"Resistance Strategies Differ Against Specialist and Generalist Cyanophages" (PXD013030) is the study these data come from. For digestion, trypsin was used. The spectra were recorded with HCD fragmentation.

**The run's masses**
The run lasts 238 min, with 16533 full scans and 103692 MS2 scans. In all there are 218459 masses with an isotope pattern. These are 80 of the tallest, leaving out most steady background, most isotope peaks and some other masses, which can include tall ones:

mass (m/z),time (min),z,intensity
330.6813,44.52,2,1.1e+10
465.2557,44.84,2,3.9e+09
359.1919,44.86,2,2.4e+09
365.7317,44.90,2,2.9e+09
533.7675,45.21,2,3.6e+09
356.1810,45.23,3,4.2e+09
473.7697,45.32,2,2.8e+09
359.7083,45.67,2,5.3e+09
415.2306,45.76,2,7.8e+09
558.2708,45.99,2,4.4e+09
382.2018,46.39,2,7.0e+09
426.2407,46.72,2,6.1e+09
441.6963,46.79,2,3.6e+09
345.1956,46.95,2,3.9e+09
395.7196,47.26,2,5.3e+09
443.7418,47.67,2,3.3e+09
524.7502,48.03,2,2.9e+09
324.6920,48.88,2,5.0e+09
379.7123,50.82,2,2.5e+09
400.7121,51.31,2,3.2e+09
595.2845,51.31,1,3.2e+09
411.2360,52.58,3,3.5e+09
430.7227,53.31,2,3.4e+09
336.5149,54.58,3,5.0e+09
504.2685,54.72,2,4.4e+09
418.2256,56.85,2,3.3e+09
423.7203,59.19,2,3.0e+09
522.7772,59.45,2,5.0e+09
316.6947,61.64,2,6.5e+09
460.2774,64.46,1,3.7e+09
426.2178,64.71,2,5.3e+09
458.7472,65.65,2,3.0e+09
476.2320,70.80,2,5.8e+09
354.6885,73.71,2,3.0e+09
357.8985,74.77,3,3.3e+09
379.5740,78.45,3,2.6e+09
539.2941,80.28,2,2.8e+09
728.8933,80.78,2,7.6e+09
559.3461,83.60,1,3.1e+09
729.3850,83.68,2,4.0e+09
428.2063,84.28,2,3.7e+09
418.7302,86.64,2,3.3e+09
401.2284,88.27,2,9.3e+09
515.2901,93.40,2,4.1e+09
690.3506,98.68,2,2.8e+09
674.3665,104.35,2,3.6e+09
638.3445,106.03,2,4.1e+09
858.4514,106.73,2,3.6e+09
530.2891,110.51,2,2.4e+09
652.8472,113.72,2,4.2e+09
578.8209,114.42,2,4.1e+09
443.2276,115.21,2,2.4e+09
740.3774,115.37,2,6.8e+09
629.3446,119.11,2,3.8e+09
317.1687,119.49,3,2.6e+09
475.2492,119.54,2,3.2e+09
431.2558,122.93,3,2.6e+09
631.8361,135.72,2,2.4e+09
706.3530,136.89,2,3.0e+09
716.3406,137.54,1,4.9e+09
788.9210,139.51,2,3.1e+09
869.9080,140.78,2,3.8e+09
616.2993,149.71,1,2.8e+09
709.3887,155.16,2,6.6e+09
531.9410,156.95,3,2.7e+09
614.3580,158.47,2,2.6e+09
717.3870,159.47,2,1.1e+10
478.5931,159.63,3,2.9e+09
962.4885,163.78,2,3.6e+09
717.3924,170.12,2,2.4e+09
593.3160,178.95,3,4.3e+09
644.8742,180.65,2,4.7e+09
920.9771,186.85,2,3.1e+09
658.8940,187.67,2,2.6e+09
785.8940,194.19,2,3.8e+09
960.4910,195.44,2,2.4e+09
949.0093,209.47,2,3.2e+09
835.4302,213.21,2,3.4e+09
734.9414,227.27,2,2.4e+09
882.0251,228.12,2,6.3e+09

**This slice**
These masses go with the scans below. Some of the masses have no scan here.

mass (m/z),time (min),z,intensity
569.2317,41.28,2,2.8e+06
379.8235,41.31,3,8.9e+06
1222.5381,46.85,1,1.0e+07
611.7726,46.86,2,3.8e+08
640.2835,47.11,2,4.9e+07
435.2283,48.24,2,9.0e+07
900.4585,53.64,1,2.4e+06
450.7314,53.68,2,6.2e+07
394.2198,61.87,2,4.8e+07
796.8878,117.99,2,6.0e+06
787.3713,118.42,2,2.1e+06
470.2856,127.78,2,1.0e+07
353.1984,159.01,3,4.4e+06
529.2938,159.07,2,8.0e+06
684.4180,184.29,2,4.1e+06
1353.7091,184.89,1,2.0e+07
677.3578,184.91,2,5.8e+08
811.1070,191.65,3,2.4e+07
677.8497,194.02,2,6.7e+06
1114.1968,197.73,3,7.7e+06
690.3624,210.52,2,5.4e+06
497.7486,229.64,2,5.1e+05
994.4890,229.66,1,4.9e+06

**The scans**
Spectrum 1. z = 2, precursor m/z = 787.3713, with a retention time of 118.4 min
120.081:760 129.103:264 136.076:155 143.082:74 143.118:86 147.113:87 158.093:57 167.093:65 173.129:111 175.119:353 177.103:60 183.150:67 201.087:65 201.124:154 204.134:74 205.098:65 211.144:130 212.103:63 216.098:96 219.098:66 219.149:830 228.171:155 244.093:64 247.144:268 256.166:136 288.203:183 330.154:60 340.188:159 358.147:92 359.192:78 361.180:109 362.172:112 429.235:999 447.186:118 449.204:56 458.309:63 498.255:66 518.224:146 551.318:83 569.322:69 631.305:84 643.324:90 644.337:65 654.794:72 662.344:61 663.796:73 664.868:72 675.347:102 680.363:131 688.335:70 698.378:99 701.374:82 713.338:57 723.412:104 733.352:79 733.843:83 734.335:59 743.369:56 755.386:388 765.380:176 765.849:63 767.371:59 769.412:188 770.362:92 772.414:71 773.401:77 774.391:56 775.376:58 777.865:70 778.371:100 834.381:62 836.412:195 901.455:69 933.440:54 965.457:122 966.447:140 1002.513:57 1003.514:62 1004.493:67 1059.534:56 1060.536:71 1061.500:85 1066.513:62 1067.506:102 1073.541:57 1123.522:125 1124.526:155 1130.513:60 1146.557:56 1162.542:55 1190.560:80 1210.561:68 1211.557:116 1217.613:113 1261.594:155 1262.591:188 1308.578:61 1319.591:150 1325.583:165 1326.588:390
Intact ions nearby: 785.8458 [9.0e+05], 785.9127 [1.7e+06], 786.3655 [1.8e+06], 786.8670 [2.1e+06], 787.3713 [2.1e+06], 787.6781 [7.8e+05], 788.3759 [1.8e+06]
Fragment matches: none made
Best match: none found

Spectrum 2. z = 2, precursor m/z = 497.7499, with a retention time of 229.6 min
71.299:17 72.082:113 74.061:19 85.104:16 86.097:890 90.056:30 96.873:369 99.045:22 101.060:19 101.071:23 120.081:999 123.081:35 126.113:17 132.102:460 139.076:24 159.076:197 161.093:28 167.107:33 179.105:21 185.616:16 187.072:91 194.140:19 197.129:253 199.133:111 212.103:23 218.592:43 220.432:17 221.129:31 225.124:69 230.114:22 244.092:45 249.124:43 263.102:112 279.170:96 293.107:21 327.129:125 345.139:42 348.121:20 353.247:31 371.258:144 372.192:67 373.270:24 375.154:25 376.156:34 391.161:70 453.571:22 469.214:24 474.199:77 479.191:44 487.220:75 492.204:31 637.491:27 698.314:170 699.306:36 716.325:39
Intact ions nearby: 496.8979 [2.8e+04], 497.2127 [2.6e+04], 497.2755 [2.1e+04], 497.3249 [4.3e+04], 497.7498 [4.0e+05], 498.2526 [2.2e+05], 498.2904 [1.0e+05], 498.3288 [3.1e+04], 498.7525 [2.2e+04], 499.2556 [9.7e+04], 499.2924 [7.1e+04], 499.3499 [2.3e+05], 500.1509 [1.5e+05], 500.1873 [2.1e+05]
Fragment matches:
132.102: y1+
279.170: y2+
225.124: b2+
372.192: b3+
487.220: b4+
716.325: b6+
698.314: b6-H2O+
699.306: b6-NH3+
197.129: a2+
212.103: internal QT-H2O
221.129: internal TF-CO
230.114: internal QT
244.092: internal DQ
249.124: internal TF
263.102: internal FD
327.129: internal DQT-H2O
345.139: internal DQT
391.161: internal FDQ
74.061: Imm-T
86.097: Imm-L/I
101.071: Imm-Q
120.081: Imm-F
Best match: (-17.03)-QLFDQTFI
P(correct): 98%

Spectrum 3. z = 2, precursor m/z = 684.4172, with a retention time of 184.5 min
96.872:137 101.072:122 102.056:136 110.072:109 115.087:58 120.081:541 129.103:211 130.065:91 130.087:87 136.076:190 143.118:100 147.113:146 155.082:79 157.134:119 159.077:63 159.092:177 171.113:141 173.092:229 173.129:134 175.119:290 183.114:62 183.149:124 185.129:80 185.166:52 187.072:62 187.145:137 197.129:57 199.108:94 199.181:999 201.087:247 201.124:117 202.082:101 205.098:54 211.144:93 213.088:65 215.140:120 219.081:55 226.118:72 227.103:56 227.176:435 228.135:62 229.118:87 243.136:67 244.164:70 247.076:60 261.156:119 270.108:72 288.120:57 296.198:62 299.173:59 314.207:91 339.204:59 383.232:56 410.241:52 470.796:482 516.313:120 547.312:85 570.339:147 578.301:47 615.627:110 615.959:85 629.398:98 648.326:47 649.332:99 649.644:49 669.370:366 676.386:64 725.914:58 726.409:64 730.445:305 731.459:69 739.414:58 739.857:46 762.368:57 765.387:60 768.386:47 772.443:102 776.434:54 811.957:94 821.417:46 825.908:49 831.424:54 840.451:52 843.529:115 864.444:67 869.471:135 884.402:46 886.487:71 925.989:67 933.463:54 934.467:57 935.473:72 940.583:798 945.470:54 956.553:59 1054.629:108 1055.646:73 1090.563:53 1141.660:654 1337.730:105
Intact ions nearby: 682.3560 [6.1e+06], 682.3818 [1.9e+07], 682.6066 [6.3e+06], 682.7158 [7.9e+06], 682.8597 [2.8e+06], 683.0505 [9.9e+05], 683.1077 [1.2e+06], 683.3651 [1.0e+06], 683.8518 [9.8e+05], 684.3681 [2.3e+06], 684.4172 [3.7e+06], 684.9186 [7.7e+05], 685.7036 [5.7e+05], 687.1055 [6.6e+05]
Fragment matches:
175.119: y1+
516.313: y4+
629.398: y5+
730.445: y6+
843.529: y7+
940.583: y8+
470.796: y8++
1054.629: y9+
1141.660: y10+
227.176: b2+
314.207: b3+
296.198: b3-H2O+
410.241: b4-H2O+
199.181: a2+
102.056: Imm-E
Best match: LISNPITLELVR
P(correct): 99%

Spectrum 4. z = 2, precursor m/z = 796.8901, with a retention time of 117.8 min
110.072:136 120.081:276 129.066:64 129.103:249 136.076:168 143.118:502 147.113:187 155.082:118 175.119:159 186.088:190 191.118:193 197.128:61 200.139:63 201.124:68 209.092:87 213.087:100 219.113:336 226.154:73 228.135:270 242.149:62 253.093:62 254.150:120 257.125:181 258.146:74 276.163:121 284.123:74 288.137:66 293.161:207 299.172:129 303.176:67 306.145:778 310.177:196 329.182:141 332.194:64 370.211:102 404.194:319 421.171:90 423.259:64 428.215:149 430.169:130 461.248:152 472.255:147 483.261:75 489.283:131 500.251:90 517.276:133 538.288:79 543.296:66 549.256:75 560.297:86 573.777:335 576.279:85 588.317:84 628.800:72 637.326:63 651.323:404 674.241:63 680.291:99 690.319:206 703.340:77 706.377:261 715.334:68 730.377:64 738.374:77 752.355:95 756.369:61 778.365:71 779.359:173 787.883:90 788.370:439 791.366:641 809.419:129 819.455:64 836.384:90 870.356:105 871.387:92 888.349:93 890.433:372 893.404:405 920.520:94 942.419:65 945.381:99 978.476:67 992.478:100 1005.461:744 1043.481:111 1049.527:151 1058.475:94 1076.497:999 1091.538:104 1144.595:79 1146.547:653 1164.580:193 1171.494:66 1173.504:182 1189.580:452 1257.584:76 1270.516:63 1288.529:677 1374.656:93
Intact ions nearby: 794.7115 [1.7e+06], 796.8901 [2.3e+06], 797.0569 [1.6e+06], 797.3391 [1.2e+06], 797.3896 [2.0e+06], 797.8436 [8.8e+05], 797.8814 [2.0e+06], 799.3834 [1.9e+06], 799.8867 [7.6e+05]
Fragment matches:
175.119: y1+
276.163: y2+
461.248: y4+
576.279: y5+
690.319: y6+
791.366: y7+
890.433: y8+
1005.461: y9+
1076.497: y10+
1189.580: y11+
1374.656: y13+
219.113: b2+
404.194: b4+
517.276: b5+
588.317: b6+
703.340: b7+
500.251: b5-NH3+
191.118: a2+
489.283: a5+
787.883: prec-H2O++
788.370: prec-NH3++
257.125: internal AGQ
299.172: internal GQL
370.211: internal AGQL
428.215: internal QLAD
120.081: Imm-F
Best match: FAGQLADVTNDANTR
P(correct): 99%

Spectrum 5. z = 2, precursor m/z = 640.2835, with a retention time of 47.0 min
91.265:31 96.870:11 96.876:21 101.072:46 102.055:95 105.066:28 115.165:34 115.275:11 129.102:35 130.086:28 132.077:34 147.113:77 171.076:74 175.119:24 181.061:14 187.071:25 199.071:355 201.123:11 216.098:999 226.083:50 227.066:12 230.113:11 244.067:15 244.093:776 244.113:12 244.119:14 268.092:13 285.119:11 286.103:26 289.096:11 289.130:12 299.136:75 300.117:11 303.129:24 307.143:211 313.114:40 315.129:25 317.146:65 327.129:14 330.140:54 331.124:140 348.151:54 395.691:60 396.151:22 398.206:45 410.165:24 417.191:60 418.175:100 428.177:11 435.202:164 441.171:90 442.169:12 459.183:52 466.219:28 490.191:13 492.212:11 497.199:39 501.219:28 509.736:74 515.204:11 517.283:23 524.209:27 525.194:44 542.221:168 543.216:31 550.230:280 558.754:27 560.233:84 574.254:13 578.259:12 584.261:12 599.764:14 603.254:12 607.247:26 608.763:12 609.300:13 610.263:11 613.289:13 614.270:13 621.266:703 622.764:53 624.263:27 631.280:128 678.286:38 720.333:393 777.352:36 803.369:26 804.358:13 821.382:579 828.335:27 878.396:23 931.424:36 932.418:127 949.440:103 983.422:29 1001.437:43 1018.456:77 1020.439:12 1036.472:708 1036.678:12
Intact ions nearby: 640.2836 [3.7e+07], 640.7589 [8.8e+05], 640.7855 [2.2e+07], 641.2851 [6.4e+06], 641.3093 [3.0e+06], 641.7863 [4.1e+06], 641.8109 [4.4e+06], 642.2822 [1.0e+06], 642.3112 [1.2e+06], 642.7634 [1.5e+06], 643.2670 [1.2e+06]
Fragment matches:
147.113: y1+
307.143: y2+
435.202: y3+
550.230: y4+
621.266: y5+
720.333: y6+
821.382: y7+
949.440: y8+
1036.472: y9+
244.093: b2+
331.124: b3+
459.183: b4+
560.233: b5+
129.102: y1-H2O+
130.086: y1-NH3+
289.130: y2-H2O+
417.191: y3-H2O+
418.175: y3-NH3+
603.254: y5-H2O+
803.369: y7-H2O+
804.358: y7-NH3+
931.424: y8-H2O+
932.418: y8-NH3+
466.219: y8-H2O++
1018.456: y9-H2O+
509.736: y9-H2O++
574.254: y10-H2O++
226.083: b2-H2O+
313.114: b3-H2O+
441.171: b4-H2O+
542.221: b5-H2O+
828.335: b8-NH3+
216.098: a2+
303.129: a3+
631.280: prec-H2O++
187.071: internal AD
201.123: internal TV
230.113: internal QT
289.096: internal QC(+57.02)
299.136: internal SQT-H2O
315.129: internal ADQ
317.146: internal SQT
101.072: Imm-Q
102.055: Imm-E
Best match: (+57.02)-GESQTVADQC(+57.02)K
P(correct): 55%
Alternatives: GE(+57.02)SQTVADQC(+57.02)K (15%)
These differ only in where the modification sits.

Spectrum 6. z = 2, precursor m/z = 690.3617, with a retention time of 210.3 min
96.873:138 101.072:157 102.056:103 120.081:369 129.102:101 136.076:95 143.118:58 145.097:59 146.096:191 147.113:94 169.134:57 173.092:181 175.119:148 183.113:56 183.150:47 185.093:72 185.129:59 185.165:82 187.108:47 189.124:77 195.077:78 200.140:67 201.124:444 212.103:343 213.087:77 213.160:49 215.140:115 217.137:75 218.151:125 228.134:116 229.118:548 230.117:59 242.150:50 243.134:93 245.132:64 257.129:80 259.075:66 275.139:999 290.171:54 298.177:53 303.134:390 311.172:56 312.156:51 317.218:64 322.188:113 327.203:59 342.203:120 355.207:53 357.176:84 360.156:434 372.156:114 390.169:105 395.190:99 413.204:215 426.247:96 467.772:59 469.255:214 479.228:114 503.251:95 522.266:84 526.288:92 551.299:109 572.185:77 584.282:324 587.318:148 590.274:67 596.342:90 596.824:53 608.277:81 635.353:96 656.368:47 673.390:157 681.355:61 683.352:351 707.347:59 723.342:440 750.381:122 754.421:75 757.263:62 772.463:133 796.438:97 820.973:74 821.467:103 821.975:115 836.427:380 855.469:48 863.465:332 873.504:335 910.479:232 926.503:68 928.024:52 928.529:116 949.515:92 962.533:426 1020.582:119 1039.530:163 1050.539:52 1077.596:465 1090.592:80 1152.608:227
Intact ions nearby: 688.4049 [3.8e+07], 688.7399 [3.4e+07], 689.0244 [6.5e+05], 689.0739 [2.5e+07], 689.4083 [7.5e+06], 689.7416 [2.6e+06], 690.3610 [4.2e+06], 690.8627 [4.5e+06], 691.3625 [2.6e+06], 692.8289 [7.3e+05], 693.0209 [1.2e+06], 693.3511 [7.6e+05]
Fragment matches:
147.113: y1+
218.151: y2+
317.218: y3+
673.390: y6+
772.463: y7+
873.504: y8+
1020.582: y9+
1077.596: y10+
303.134: b2+
360.156: b3+
608.277: b5+
707.347: b6+
129.102: y1-H2O+
200.140: y2-H2O+
201.124: y2-NH3+
656.368: y6-NH3+
275.139: a2+
681.355: prec-H2O++
327.203: internal NLV
357.176: internal ENL
102.056: Imm-E
120.081: Imm-F
Best match: (+26.02)-EFGFTVENLVAK
P(correct): 90%

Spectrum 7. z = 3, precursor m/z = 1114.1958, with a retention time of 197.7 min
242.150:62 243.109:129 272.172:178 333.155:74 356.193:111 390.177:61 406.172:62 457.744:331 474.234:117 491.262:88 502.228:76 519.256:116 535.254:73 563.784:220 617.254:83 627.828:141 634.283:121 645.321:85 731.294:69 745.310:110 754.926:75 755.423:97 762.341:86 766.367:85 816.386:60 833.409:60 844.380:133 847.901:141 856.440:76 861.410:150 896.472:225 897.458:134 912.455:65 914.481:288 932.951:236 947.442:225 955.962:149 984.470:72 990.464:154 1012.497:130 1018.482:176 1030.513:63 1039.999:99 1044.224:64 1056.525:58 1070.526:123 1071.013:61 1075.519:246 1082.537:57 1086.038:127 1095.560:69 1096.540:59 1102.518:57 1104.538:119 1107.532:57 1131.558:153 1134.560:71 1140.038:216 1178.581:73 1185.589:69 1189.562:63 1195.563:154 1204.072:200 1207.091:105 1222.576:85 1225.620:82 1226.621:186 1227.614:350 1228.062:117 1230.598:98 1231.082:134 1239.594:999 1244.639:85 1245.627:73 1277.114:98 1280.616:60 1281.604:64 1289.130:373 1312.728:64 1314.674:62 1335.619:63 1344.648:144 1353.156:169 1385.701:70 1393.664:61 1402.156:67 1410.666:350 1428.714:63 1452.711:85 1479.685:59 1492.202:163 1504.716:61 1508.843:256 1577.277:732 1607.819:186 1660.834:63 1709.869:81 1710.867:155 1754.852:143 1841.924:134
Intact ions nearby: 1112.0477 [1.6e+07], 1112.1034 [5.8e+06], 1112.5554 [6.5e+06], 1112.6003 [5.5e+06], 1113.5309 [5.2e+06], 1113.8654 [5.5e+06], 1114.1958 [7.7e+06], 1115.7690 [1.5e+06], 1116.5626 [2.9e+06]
Fragment matches: none made
Best match: no reliable match

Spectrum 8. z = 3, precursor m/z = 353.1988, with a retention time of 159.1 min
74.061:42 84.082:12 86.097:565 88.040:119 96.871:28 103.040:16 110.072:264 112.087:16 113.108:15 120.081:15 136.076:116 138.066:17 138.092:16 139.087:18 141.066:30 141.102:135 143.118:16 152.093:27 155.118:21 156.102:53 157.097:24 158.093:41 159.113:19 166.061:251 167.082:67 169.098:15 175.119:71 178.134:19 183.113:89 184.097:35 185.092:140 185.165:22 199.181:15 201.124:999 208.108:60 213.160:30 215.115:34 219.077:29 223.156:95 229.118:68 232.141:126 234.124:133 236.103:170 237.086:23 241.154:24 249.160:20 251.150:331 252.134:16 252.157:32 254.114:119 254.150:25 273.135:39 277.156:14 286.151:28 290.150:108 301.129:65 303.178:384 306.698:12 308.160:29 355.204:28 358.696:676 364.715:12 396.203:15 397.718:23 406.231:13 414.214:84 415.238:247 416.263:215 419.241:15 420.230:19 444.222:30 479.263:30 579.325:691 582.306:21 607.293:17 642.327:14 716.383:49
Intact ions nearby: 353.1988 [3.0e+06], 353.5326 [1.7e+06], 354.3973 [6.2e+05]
Fragment matches:
175.119: y1+
232.141: y2+
303.178: y3+
152.093: y3++
416.263: y4+
579.325: y5+
716.383: y6+
358.696: y6++
415.238: y7++
229.118: b2+
479.263: b4+
642.327: b5+
158.093: y1-NH3+
215.115: y2-NH3+
286.151: y3-NH3+
88.040: a1+
201.124: a2+
223.156: internal IH-CO
249.160: internal YL-CO
251.150: internal IH
273.135: internal HY-CO
277.156: internal YL
301.129: internal HY
414.214: internal IHY
86.097: Imm-L/I
110.072: Imm-H
112.087: Imm-R-NH3
136.076: Imm-Y
Best match: DLIHYLAGR
P(correct): 99%

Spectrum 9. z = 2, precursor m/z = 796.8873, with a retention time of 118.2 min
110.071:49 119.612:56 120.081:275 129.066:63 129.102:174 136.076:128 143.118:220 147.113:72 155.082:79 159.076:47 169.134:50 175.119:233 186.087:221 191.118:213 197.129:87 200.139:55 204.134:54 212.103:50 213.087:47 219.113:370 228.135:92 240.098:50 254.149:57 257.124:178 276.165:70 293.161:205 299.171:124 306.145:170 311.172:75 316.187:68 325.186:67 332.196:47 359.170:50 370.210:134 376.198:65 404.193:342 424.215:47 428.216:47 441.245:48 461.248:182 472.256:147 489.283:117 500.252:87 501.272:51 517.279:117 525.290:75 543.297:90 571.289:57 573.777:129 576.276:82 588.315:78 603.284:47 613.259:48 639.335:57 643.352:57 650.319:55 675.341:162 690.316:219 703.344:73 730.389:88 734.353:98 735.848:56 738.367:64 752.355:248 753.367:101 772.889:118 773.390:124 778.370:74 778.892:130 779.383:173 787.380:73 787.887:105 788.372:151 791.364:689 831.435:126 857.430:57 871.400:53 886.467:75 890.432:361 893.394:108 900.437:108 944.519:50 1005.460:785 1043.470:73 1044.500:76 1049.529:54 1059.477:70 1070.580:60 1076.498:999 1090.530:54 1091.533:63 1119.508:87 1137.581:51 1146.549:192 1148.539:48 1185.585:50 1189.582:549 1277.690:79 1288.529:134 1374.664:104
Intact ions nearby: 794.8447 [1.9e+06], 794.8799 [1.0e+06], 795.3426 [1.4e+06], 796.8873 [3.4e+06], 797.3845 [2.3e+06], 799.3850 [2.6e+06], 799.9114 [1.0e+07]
The same precursor as scan 4 and at about the same time. The peaks in common include that scan's y5+, y6+, y7+, y8+, y9+, y10+, y11+ and y13+.
Fragment matches:
175.119: y1+
276.165: y2+
461.248: y4+
576.276: y5+
690.316: y6+
791.364: y7+
890.432: y8+
1005.460: y9+
1076.498: y10+
1189.582: y11+
1374.664: y13+
219.113: b2+
404.193: b4+
517.279: b5+
588.315: b6+
703.344: b7+
1059.477: y10-NH3+
650.319: y12-H2O++
500.252: b5-NH3+
571.289: b6-NH3+
191.118: a2+
376.198: a4+
489.283: a5+
787.887: prec-H2O++
788.372: prec-NH3++
129.066: internal AG
186.087: internal GQ
257.124: internal AGQ
299.171: internal GQL
370.210: internal AGQL
428.216: internal QLAD
120.081: Imm-F
Best match: FAGQLADVTNDANTR
P(correct): 99%

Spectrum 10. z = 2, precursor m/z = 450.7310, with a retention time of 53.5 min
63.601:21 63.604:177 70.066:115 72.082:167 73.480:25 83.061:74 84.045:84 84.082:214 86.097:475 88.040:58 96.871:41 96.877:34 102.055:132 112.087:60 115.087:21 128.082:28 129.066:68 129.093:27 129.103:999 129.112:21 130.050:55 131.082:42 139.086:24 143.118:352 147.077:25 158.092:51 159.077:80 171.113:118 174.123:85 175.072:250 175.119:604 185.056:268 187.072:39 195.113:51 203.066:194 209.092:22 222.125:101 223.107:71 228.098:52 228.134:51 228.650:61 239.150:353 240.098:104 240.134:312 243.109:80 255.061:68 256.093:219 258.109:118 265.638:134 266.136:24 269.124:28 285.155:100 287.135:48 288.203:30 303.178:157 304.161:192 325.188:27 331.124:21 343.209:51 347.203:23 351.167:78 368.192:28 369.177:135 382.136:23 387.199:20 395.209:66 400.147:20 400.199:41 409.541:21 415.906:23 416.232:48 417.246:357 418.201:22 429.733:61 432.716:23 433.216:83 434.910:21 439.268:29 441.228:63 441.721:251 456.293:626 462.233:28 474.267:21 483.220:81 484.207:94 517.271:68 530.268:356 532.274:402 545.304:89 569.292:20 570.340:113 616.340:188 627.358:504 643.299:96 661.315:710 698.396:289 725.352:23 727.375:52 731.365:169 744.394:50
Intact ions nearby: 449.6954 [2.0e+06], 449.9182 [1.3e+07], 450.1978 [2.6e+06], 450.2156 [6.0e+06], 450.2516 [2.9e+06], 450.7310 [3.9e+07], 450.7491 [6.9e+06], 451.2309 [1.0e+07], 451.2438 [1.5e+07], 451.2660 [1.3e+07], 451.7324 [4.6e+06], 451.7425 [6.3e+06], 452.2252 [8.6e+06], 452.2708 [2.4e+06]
Fragment matches:
175.119: y1+
288.203: y2+
456.293: y4+
228.650: y4++
570.340: y5+
627.358: y6+
698.396: y7+
203.066: b2+
331.124: b4+
158.092: y1-NH3+
439.268: y4-NH3+
185.056: b2-H2O+
256.093: b3-H2O+
88.040: a1+
175.072: a2+
441.721: prec-H2O++
243.109: internal AGN
269.124: internal GNP
70.066: Imm-P
86.097: Imm-L/I
112.087: Imm-R-NH3
Best match: DSAGNPALR
P(correct): 99%
Probable co-eluting peptide: GLGEAAANAK [z=2] - b2+ 171.113, b3+ 228.134, y5+ 474.267, y6+ 545.304, y8+ 731.365

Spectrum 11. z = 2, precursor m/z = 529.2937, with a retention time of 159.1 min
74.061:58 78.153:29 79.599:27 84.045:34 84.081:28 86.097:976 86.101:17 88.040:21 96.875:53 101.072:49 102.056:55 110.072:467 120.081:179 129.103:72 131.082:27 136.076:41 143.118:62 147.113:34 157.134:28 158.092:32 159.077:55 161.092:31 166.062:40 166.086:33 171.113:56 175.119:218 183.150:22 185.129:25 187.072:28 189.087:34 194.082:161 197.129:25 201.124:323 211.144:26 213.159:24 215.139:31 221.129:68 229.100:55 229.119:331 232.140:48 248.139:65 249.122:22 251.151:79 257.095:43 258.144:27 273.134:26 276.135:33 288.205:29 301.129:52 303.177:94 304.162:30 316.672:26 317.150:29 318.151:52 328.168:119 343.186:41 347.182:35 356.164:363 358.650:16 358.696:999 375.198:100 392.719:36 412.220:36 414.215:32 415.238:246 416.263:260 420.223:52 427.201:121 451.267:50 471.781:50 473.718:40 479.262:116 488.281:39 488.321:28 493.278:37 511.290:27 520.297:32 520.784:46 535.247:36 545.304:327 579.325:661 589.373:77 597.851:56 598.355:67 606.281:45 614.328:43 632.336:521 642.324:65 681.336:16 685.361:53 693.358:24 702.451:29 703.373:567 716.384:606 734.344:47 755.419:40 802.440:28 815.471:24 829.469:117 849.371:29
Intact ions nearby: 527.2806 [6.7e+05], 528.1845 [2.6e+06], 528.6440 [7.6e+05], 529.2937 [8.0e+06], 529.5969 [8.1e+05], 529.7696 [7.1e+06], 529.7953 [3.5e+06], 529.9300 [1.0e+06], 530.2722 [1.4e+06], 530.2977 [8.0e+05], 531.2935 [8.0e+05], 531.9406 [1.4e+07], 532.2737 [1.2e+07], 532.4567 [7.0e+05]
Same neutral mass as scan 8, at another charge and at about the same time. Shared peaks include scan 8's y1+, y2+, y3+, y4+, y5+, y6+, y6++ and y7++.
Fragment matches:
175.119: y1+
232.140: y2+
303.177: y3+
416.263: y4+
579.325: y5+
716.384: y6+
358.696: y6++
829.469: y7+
415.238: y7++
471.781: y8++
229.119: b2+
479.262: b4+
642.324: b5+
158.092: y1-NH3+
88.040: a1+
201.124: a2+
451.267: a4+
614.328: a5+
520.784: prec-NH3++
157.134: internal LA-CO
185.129: internal LA
251.151: internal IH
273.134: internal HY-CO
301.129: internal HY
414.215: internal IHY
86.097: Imm-L/I
110.072: Imm-H
136.076: Imm-Y
Best match: DLIHYLAGR
P(correct): 99%

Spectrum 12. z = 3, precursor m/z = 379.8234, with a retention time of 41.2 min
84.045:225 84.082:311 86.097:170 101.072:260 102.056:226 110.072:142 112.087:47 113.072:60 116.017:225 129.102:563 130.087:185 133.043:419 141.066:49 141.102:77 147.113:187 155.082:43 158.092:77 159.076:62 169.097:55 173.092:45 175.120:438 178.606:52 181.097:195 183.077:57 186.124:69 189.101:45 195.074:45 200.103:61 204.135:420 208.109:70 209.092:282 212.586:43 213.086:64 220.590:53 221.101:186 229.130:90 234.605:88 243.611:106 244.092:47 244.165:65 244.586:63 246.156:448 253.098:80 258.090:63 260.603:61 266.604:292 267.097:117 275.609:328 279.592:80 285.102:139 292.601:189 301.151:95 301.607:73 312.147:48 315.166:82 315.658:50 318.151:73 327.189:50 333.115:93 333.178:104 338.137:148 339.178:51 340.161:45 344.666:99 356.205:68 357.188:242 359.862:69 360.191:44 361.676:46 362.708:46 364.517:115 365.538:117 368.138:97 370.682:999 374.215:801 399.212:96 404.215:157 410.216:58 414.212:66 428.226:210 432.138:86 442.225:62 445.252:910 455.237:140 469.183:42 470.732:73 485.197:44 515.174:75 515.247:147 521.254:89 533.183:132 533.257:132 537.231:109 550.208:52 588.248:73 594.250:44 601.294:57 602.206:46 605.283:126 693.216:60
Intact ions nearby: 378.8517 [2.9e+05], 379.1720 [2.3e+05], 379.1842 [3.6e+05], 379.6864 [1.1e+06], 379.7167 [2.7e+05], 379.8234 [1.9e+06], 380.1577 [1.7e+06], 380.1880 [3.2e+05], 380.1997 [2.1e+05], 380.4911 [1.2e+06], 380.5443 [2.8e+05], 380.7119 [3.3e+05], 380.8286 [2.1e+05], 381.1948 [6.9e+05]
Fragment matches:
175.120: y1+
246.156: y2+
374.215: y3+
445.252: y4+
605.283: y5+
285.102: b2+
432.138: b3+
533.183: b4+
267.097: b4++
693.216: b5+
158.092: y1-NH3+
229.130: y2-NH3+
356.205: y3-H2O+
357.188: y3-NH3+
428.226: y4-NH3+
344.666: y6-H2O++
368.138: b3-CH4SO+
469.183: b4-CH4SO+
515.174: b4-H2O+
258.090: b4-H2O++
84.045: Imm-Q-NH3
101.072: Imm-Q
110.072: Imm-H
112.087: Imm-R-NH3
133.043: Imm-C(cam)
Best match: M(+15.99)HM(+15.99)TC(+57.02)AQAR
P(correct): 90%

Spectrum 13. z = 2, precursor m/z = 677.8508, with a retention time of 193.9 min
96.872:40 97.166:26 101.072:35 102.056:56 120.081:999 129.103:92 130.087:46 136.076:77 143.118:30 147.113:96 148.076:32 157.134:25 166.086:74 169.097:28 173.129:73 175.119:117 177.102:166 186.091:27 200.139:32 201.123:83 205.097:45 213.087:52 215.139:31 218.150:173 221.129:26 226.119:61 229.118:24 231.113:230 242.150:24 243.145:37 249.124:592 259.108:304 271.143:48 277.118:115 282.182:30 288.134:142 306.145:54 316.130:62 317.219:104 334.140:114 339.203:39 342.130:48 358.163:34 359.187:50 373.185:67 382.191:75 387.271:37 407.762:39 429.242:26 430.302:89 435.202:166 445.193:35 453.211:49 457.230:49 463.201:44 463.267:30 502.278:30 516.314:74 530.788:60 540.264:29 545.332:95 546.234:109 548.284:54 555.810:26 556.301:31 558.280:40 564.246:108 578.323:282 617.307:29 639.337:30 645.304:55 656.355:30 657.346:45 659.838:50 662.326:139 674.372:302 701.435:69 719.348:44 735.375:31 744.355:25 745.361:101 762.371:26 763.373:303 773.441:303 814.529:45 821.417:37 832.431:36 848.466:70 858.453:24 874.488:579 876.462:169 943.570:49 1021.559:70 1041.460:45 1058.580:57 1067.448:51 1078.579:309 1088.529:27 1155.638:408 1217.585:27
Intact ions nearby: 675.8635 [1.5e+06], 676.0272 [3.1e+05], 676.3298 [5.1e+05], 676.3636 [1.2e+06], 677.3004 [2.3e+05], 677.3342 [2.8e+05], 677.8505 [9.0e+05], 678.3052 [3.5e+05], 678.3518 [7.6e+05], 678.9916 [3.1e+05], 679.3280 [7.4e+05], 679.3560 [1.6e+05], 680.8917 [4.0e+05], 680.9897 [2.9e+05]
Against scan 6, this peptide measures about 25.02 Da lighter. Shared peaks include that scan's y1+, y2+ and y3+.
Fragment matches:
147.113: y1+
218.150: y2+
317.219: y3+
430.302: y4+
545.332: y5+
674.372: y6+
773.441: y7+
874.488: y8+
1021.559: y9+
1078.579: y10+
277.118: b2+
334.140: b3+
129.103: y1-H2O+
130.087: y1-NH3+
200.139: y2-H2O+
201.123: y2-NH3+
657.346: y6-NH3+
502.278: y9-H2O++
530.788: y10-H2O++
259.108: b2-H2O+
316.130: b3-H2O+
463.201: b4-H2O+
564.246: b5-H2O+
102.056: a1+
249.124: a2+
306.145: a3+
177.102: internal FG-CO
205.097: internal FG
229.118: internal VE
358.163: internal EN(+0.98)L
445.193: internal TVEN(+0.98)
453.211: internal FGFT
457.230: internal VEN(+0.98)L
120.081: Imm-F
Best match: EFGFTVEN(+0.98)LVAK
P(correct): 98%

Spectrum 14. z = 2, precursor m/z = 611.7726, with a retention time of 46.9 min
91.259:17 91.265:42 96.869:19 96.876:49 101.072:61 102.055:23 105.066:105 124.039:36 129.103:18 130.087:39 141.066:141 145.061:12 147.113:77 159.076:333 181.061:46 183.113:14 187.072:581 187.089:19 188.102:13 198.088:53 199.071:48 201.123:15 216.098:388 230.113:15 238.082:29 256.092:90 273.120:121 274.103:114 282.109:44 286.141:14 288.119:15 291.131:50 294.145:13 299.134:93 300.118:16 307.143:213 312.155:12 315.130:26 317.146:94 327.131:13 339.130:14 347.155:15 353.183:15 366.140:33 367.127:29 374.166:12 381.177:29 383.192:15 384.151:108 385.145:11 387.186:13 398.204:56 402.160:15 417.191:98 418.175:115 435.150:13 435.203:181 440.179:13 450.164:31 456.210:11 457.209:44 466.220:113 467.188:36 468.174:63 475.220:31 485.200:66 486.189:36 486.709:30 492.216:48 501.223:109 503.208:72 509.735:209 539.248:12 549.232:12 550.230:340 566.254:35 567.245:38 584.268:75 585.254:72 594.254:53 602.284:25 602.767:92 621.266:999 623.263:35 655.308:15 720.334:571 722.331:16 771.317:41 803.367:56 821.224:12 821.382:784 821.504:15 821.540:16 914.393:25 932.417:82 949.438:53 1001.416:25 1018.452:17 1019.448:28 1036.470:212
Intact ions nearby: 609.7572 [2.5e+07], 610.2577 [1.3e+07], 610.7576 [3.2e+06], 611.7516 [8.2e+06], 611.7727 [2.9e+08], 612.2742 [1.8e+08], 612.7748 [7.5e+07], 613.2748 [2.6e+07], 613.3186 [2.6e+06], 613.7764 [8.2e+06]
Fragment matches:
147.113: y1+
307.143: y2+
435.203: y3+
550.230: y4+
621.266: y5+
720.334: y6+
821.382: y7+
949.438: y8+
475.220: y8++
1036.470: y9+
187.072: b2+
274.103: b3+
402.160: b4+
503.208: b5+
602.284: b6+
129.103: y1-H2O+
130.087: y1-NH3+
417.191: y3-H2O+
418.175: y3-NH3+
803.367: y7-H2O+
932.417: y8-NH3+
466.220: y8-H2O++
1018.452: y9-H2O+
1019.448: y9-NH3+
509.735: y9-H2O++
256.092: b3-H2O+
384.151: b4-H2O+
485.200: b5-H2O+
486.189: b5-NH3+
584.268: b6-H2O+
585.254: b6-NH3+
655.308: b7-H2O+
771.317: b8-NH3+
159.076: a2+
374.166: a4+
602.767: prec-H2O++
183.113: internal TV-H2O
188.102: internal SQ-CO
198.088: internal SQ-H2O
201.123: internal TV
216.098: internal SQ
230.113: internal QT
286.141: internal VAD
299.134: internal SQT-H2O
315.130: internal ADQ
317.146: internal SQT
387.186: internal TVAD
101.072: Imm-Q
102.055: Imm-E
Best match: GESQTVADQC(+57.02)K
P(correct): 99%

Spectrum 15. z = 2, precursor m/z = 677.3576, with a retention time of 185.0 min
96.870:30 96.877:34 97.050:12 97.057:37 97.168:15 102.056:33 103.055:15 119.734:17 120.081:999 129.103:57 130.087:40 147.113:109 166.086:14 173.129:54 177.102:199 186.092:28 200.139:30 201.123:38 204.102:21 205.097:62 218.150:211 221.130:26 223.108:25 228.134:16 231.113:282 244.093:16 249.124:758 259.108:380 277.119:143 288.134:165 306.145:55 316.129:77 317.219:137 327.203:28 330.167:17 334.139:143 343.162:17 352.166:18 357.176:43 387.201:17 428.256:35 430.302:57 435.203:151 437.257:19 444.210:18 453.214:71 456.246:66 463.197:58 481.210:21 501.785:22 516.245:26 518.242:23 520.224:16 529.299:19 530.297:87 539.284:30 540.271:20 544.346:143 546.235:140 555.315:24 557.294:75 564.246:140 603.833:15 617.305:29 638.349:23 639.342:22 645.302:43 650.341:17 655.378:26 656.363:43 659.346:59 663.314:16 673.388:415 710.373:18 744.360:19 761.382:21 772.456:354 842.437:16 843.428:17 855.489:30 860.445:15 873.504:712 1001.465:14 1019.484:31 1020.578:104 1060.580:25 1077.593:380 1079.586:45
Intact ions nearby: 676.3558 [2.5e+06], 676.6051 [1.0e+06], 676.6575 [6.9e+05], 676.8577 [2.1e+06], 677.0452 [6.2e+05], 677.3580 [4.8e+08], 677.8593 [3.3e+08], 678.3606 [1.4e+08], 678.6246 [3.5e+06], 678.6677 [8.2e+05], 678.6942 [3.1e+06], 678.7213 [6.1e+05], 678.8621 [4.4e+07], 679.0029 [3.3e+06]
Compared with scan 13, this peptide measures about 0.99 Da lighter. The peaks in common include scan 13's b2+, b3+, y1+, y2+, y3+ and y4+. Shifted by that mass: that scan's y5+ to 544.346, y6+ to 673.388, y7+ to 772.456, y8+ to 873.504, y9+ to 1020.578.
Fragment matches:
147.113: y1+
218.150: y2+
317.219: y3+
430.302: y4+
544.346: y5+
673.388: y6+
772.456: y7+
873.504: y8+
437.257: y8++
1020.578: y9+
1077.593: y10+
277.119: b2+
334.139: b3+
481.210: b4+
129.103: y1-H2O+
130.087: y1-NH3+
200.139: y2-H2O+
201.123: y2-NH3+
655.378: y6-H2O+
656.363: y6-NH3+
855.489: y8-H2O+
501.785: y9-H2O++
530.297: y10-H2O++
603.833: y11-H2O++
259.108: b2-H2O+
316.129: b3-H2O+
463.197: b4-H2O+
564.246: b5-H2O+
663.314: b6-H2O+
1019.484: b9-H2O+
102.056: a1+
249.124: a2+
306.145: a3+
453.214: a4+
177.102: internal FG-CO
205.097: internal FG
228.134: internal NL
244.093: internal EN
327.203: internal NLV
330.167: internal TVE
343.162: internal VEN
352.166: internal FGF
357.176: internal ENL
444.210: internal TVEN
456.246: internal VENL
120.081: Imm-F
Best match: EFGFTVENLVAK
P(correct): 99%

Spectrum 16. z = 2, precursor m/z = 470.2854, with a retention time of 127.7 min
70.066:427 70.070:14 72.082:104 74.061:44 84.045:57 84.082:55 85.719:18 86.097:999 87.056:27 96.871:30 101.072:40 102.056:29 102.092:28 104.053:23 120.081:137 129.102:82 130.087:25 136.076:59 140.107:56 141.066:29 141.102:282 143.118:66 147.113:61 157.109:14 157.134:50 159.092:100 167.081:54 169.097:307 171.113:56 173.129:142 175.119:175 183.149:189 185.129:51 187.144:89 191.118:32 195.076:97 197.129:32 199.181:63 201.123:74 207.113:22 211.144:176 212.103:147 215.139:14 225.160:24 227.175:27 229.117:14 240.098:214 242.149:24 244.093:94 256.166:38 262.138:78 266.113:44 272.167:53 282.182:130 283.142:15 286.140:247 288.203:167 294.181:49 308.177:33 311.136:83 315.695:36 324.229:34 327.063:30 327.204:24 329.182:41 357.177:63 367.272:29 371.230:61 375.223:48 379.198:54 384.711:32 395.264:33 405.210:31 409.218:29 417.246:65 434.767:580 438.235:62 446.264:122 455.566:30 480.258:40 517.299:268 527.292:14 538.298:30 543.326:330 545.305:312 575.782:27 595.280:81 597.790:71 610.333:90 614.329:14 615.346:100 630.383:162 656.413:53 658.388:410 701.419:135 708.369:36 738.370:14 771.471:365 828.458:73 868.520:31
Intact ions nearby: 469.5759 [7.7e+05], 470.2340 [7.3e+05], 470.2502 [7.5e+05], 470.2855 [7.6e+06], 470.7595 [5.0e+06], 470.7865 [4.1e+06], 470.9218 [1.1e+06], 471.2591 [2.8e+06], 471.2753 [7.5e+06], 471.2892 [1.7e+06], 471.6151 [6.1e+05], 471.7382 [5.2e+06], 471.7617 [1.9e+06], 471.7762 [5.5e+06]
Fragment matches:
175.119: y1+
288.203: y2+
417.246: y3+
545.305: y4+
658.388: y5+
771.471: y6+
868.520: y7+
434.767: y7++
169.097: b2+
282.182: b3+
395.264: b4+
157.109: y1-H2O+
527.292: y4-H2O+
141.102: a2+
367.272: a4+
183.149: internal PL-CO
199.181: internal LL-CO
211.144: internal PL
227.175: internal LL
242.149: internal LQ
324.229: internal PLL
70.066: Imm-P
84.045: Imm-E-H2O
86.097: Imm-L/I
101.072: Imm-Q
102.056: Imm-E
Best match: APLLQELR
P(correct): 99%

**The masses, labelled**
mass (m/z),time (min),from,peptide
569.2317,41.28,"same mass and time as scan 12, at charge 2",M(+15.99)HM(+15.99)TC(+57.02)AQAR
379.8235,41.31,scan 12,M(+15.99)HM(+15.99)TC(+57.02)AQAR
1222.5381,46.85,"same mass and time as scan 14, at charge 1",GESQTVADQC(+57.02)K
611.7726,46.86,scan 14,GESQTVADQC(+57.02)K
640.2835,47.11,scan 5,(+57.02)-GESQTVADQC(+57.02)K (uncertain)
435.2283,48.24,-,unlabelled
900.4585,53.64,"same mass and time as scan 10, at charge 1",DSAGNPALR
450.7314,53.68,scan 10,DSAGNPALR
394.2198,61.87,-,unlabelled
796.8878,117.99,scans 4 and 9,FAGQLADVTNDANTR
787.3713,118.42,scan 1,unlabelled
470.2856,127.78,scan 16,APLLQELR
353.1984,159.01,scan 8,DLIHYLAGR
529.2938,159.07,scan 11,DLIHYLAGR
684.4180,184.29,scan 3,LISNPITLELVR
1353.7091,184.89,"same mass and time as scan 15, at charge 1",EFGFTVENLVAK
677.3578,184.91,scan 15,EFGFTVENLVAK
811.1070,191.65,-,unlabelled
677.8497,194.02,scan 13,EFGFTVEN(+0.98)LVAK
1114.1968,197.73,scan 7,unlabelled
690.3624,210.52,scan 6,(+26.02)-EFGFTVENLVAK
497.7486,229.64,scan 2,(-17.03)-QLFDQTFI
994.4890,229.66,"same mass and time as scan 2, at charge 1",(-17.03)-QLFDQTFI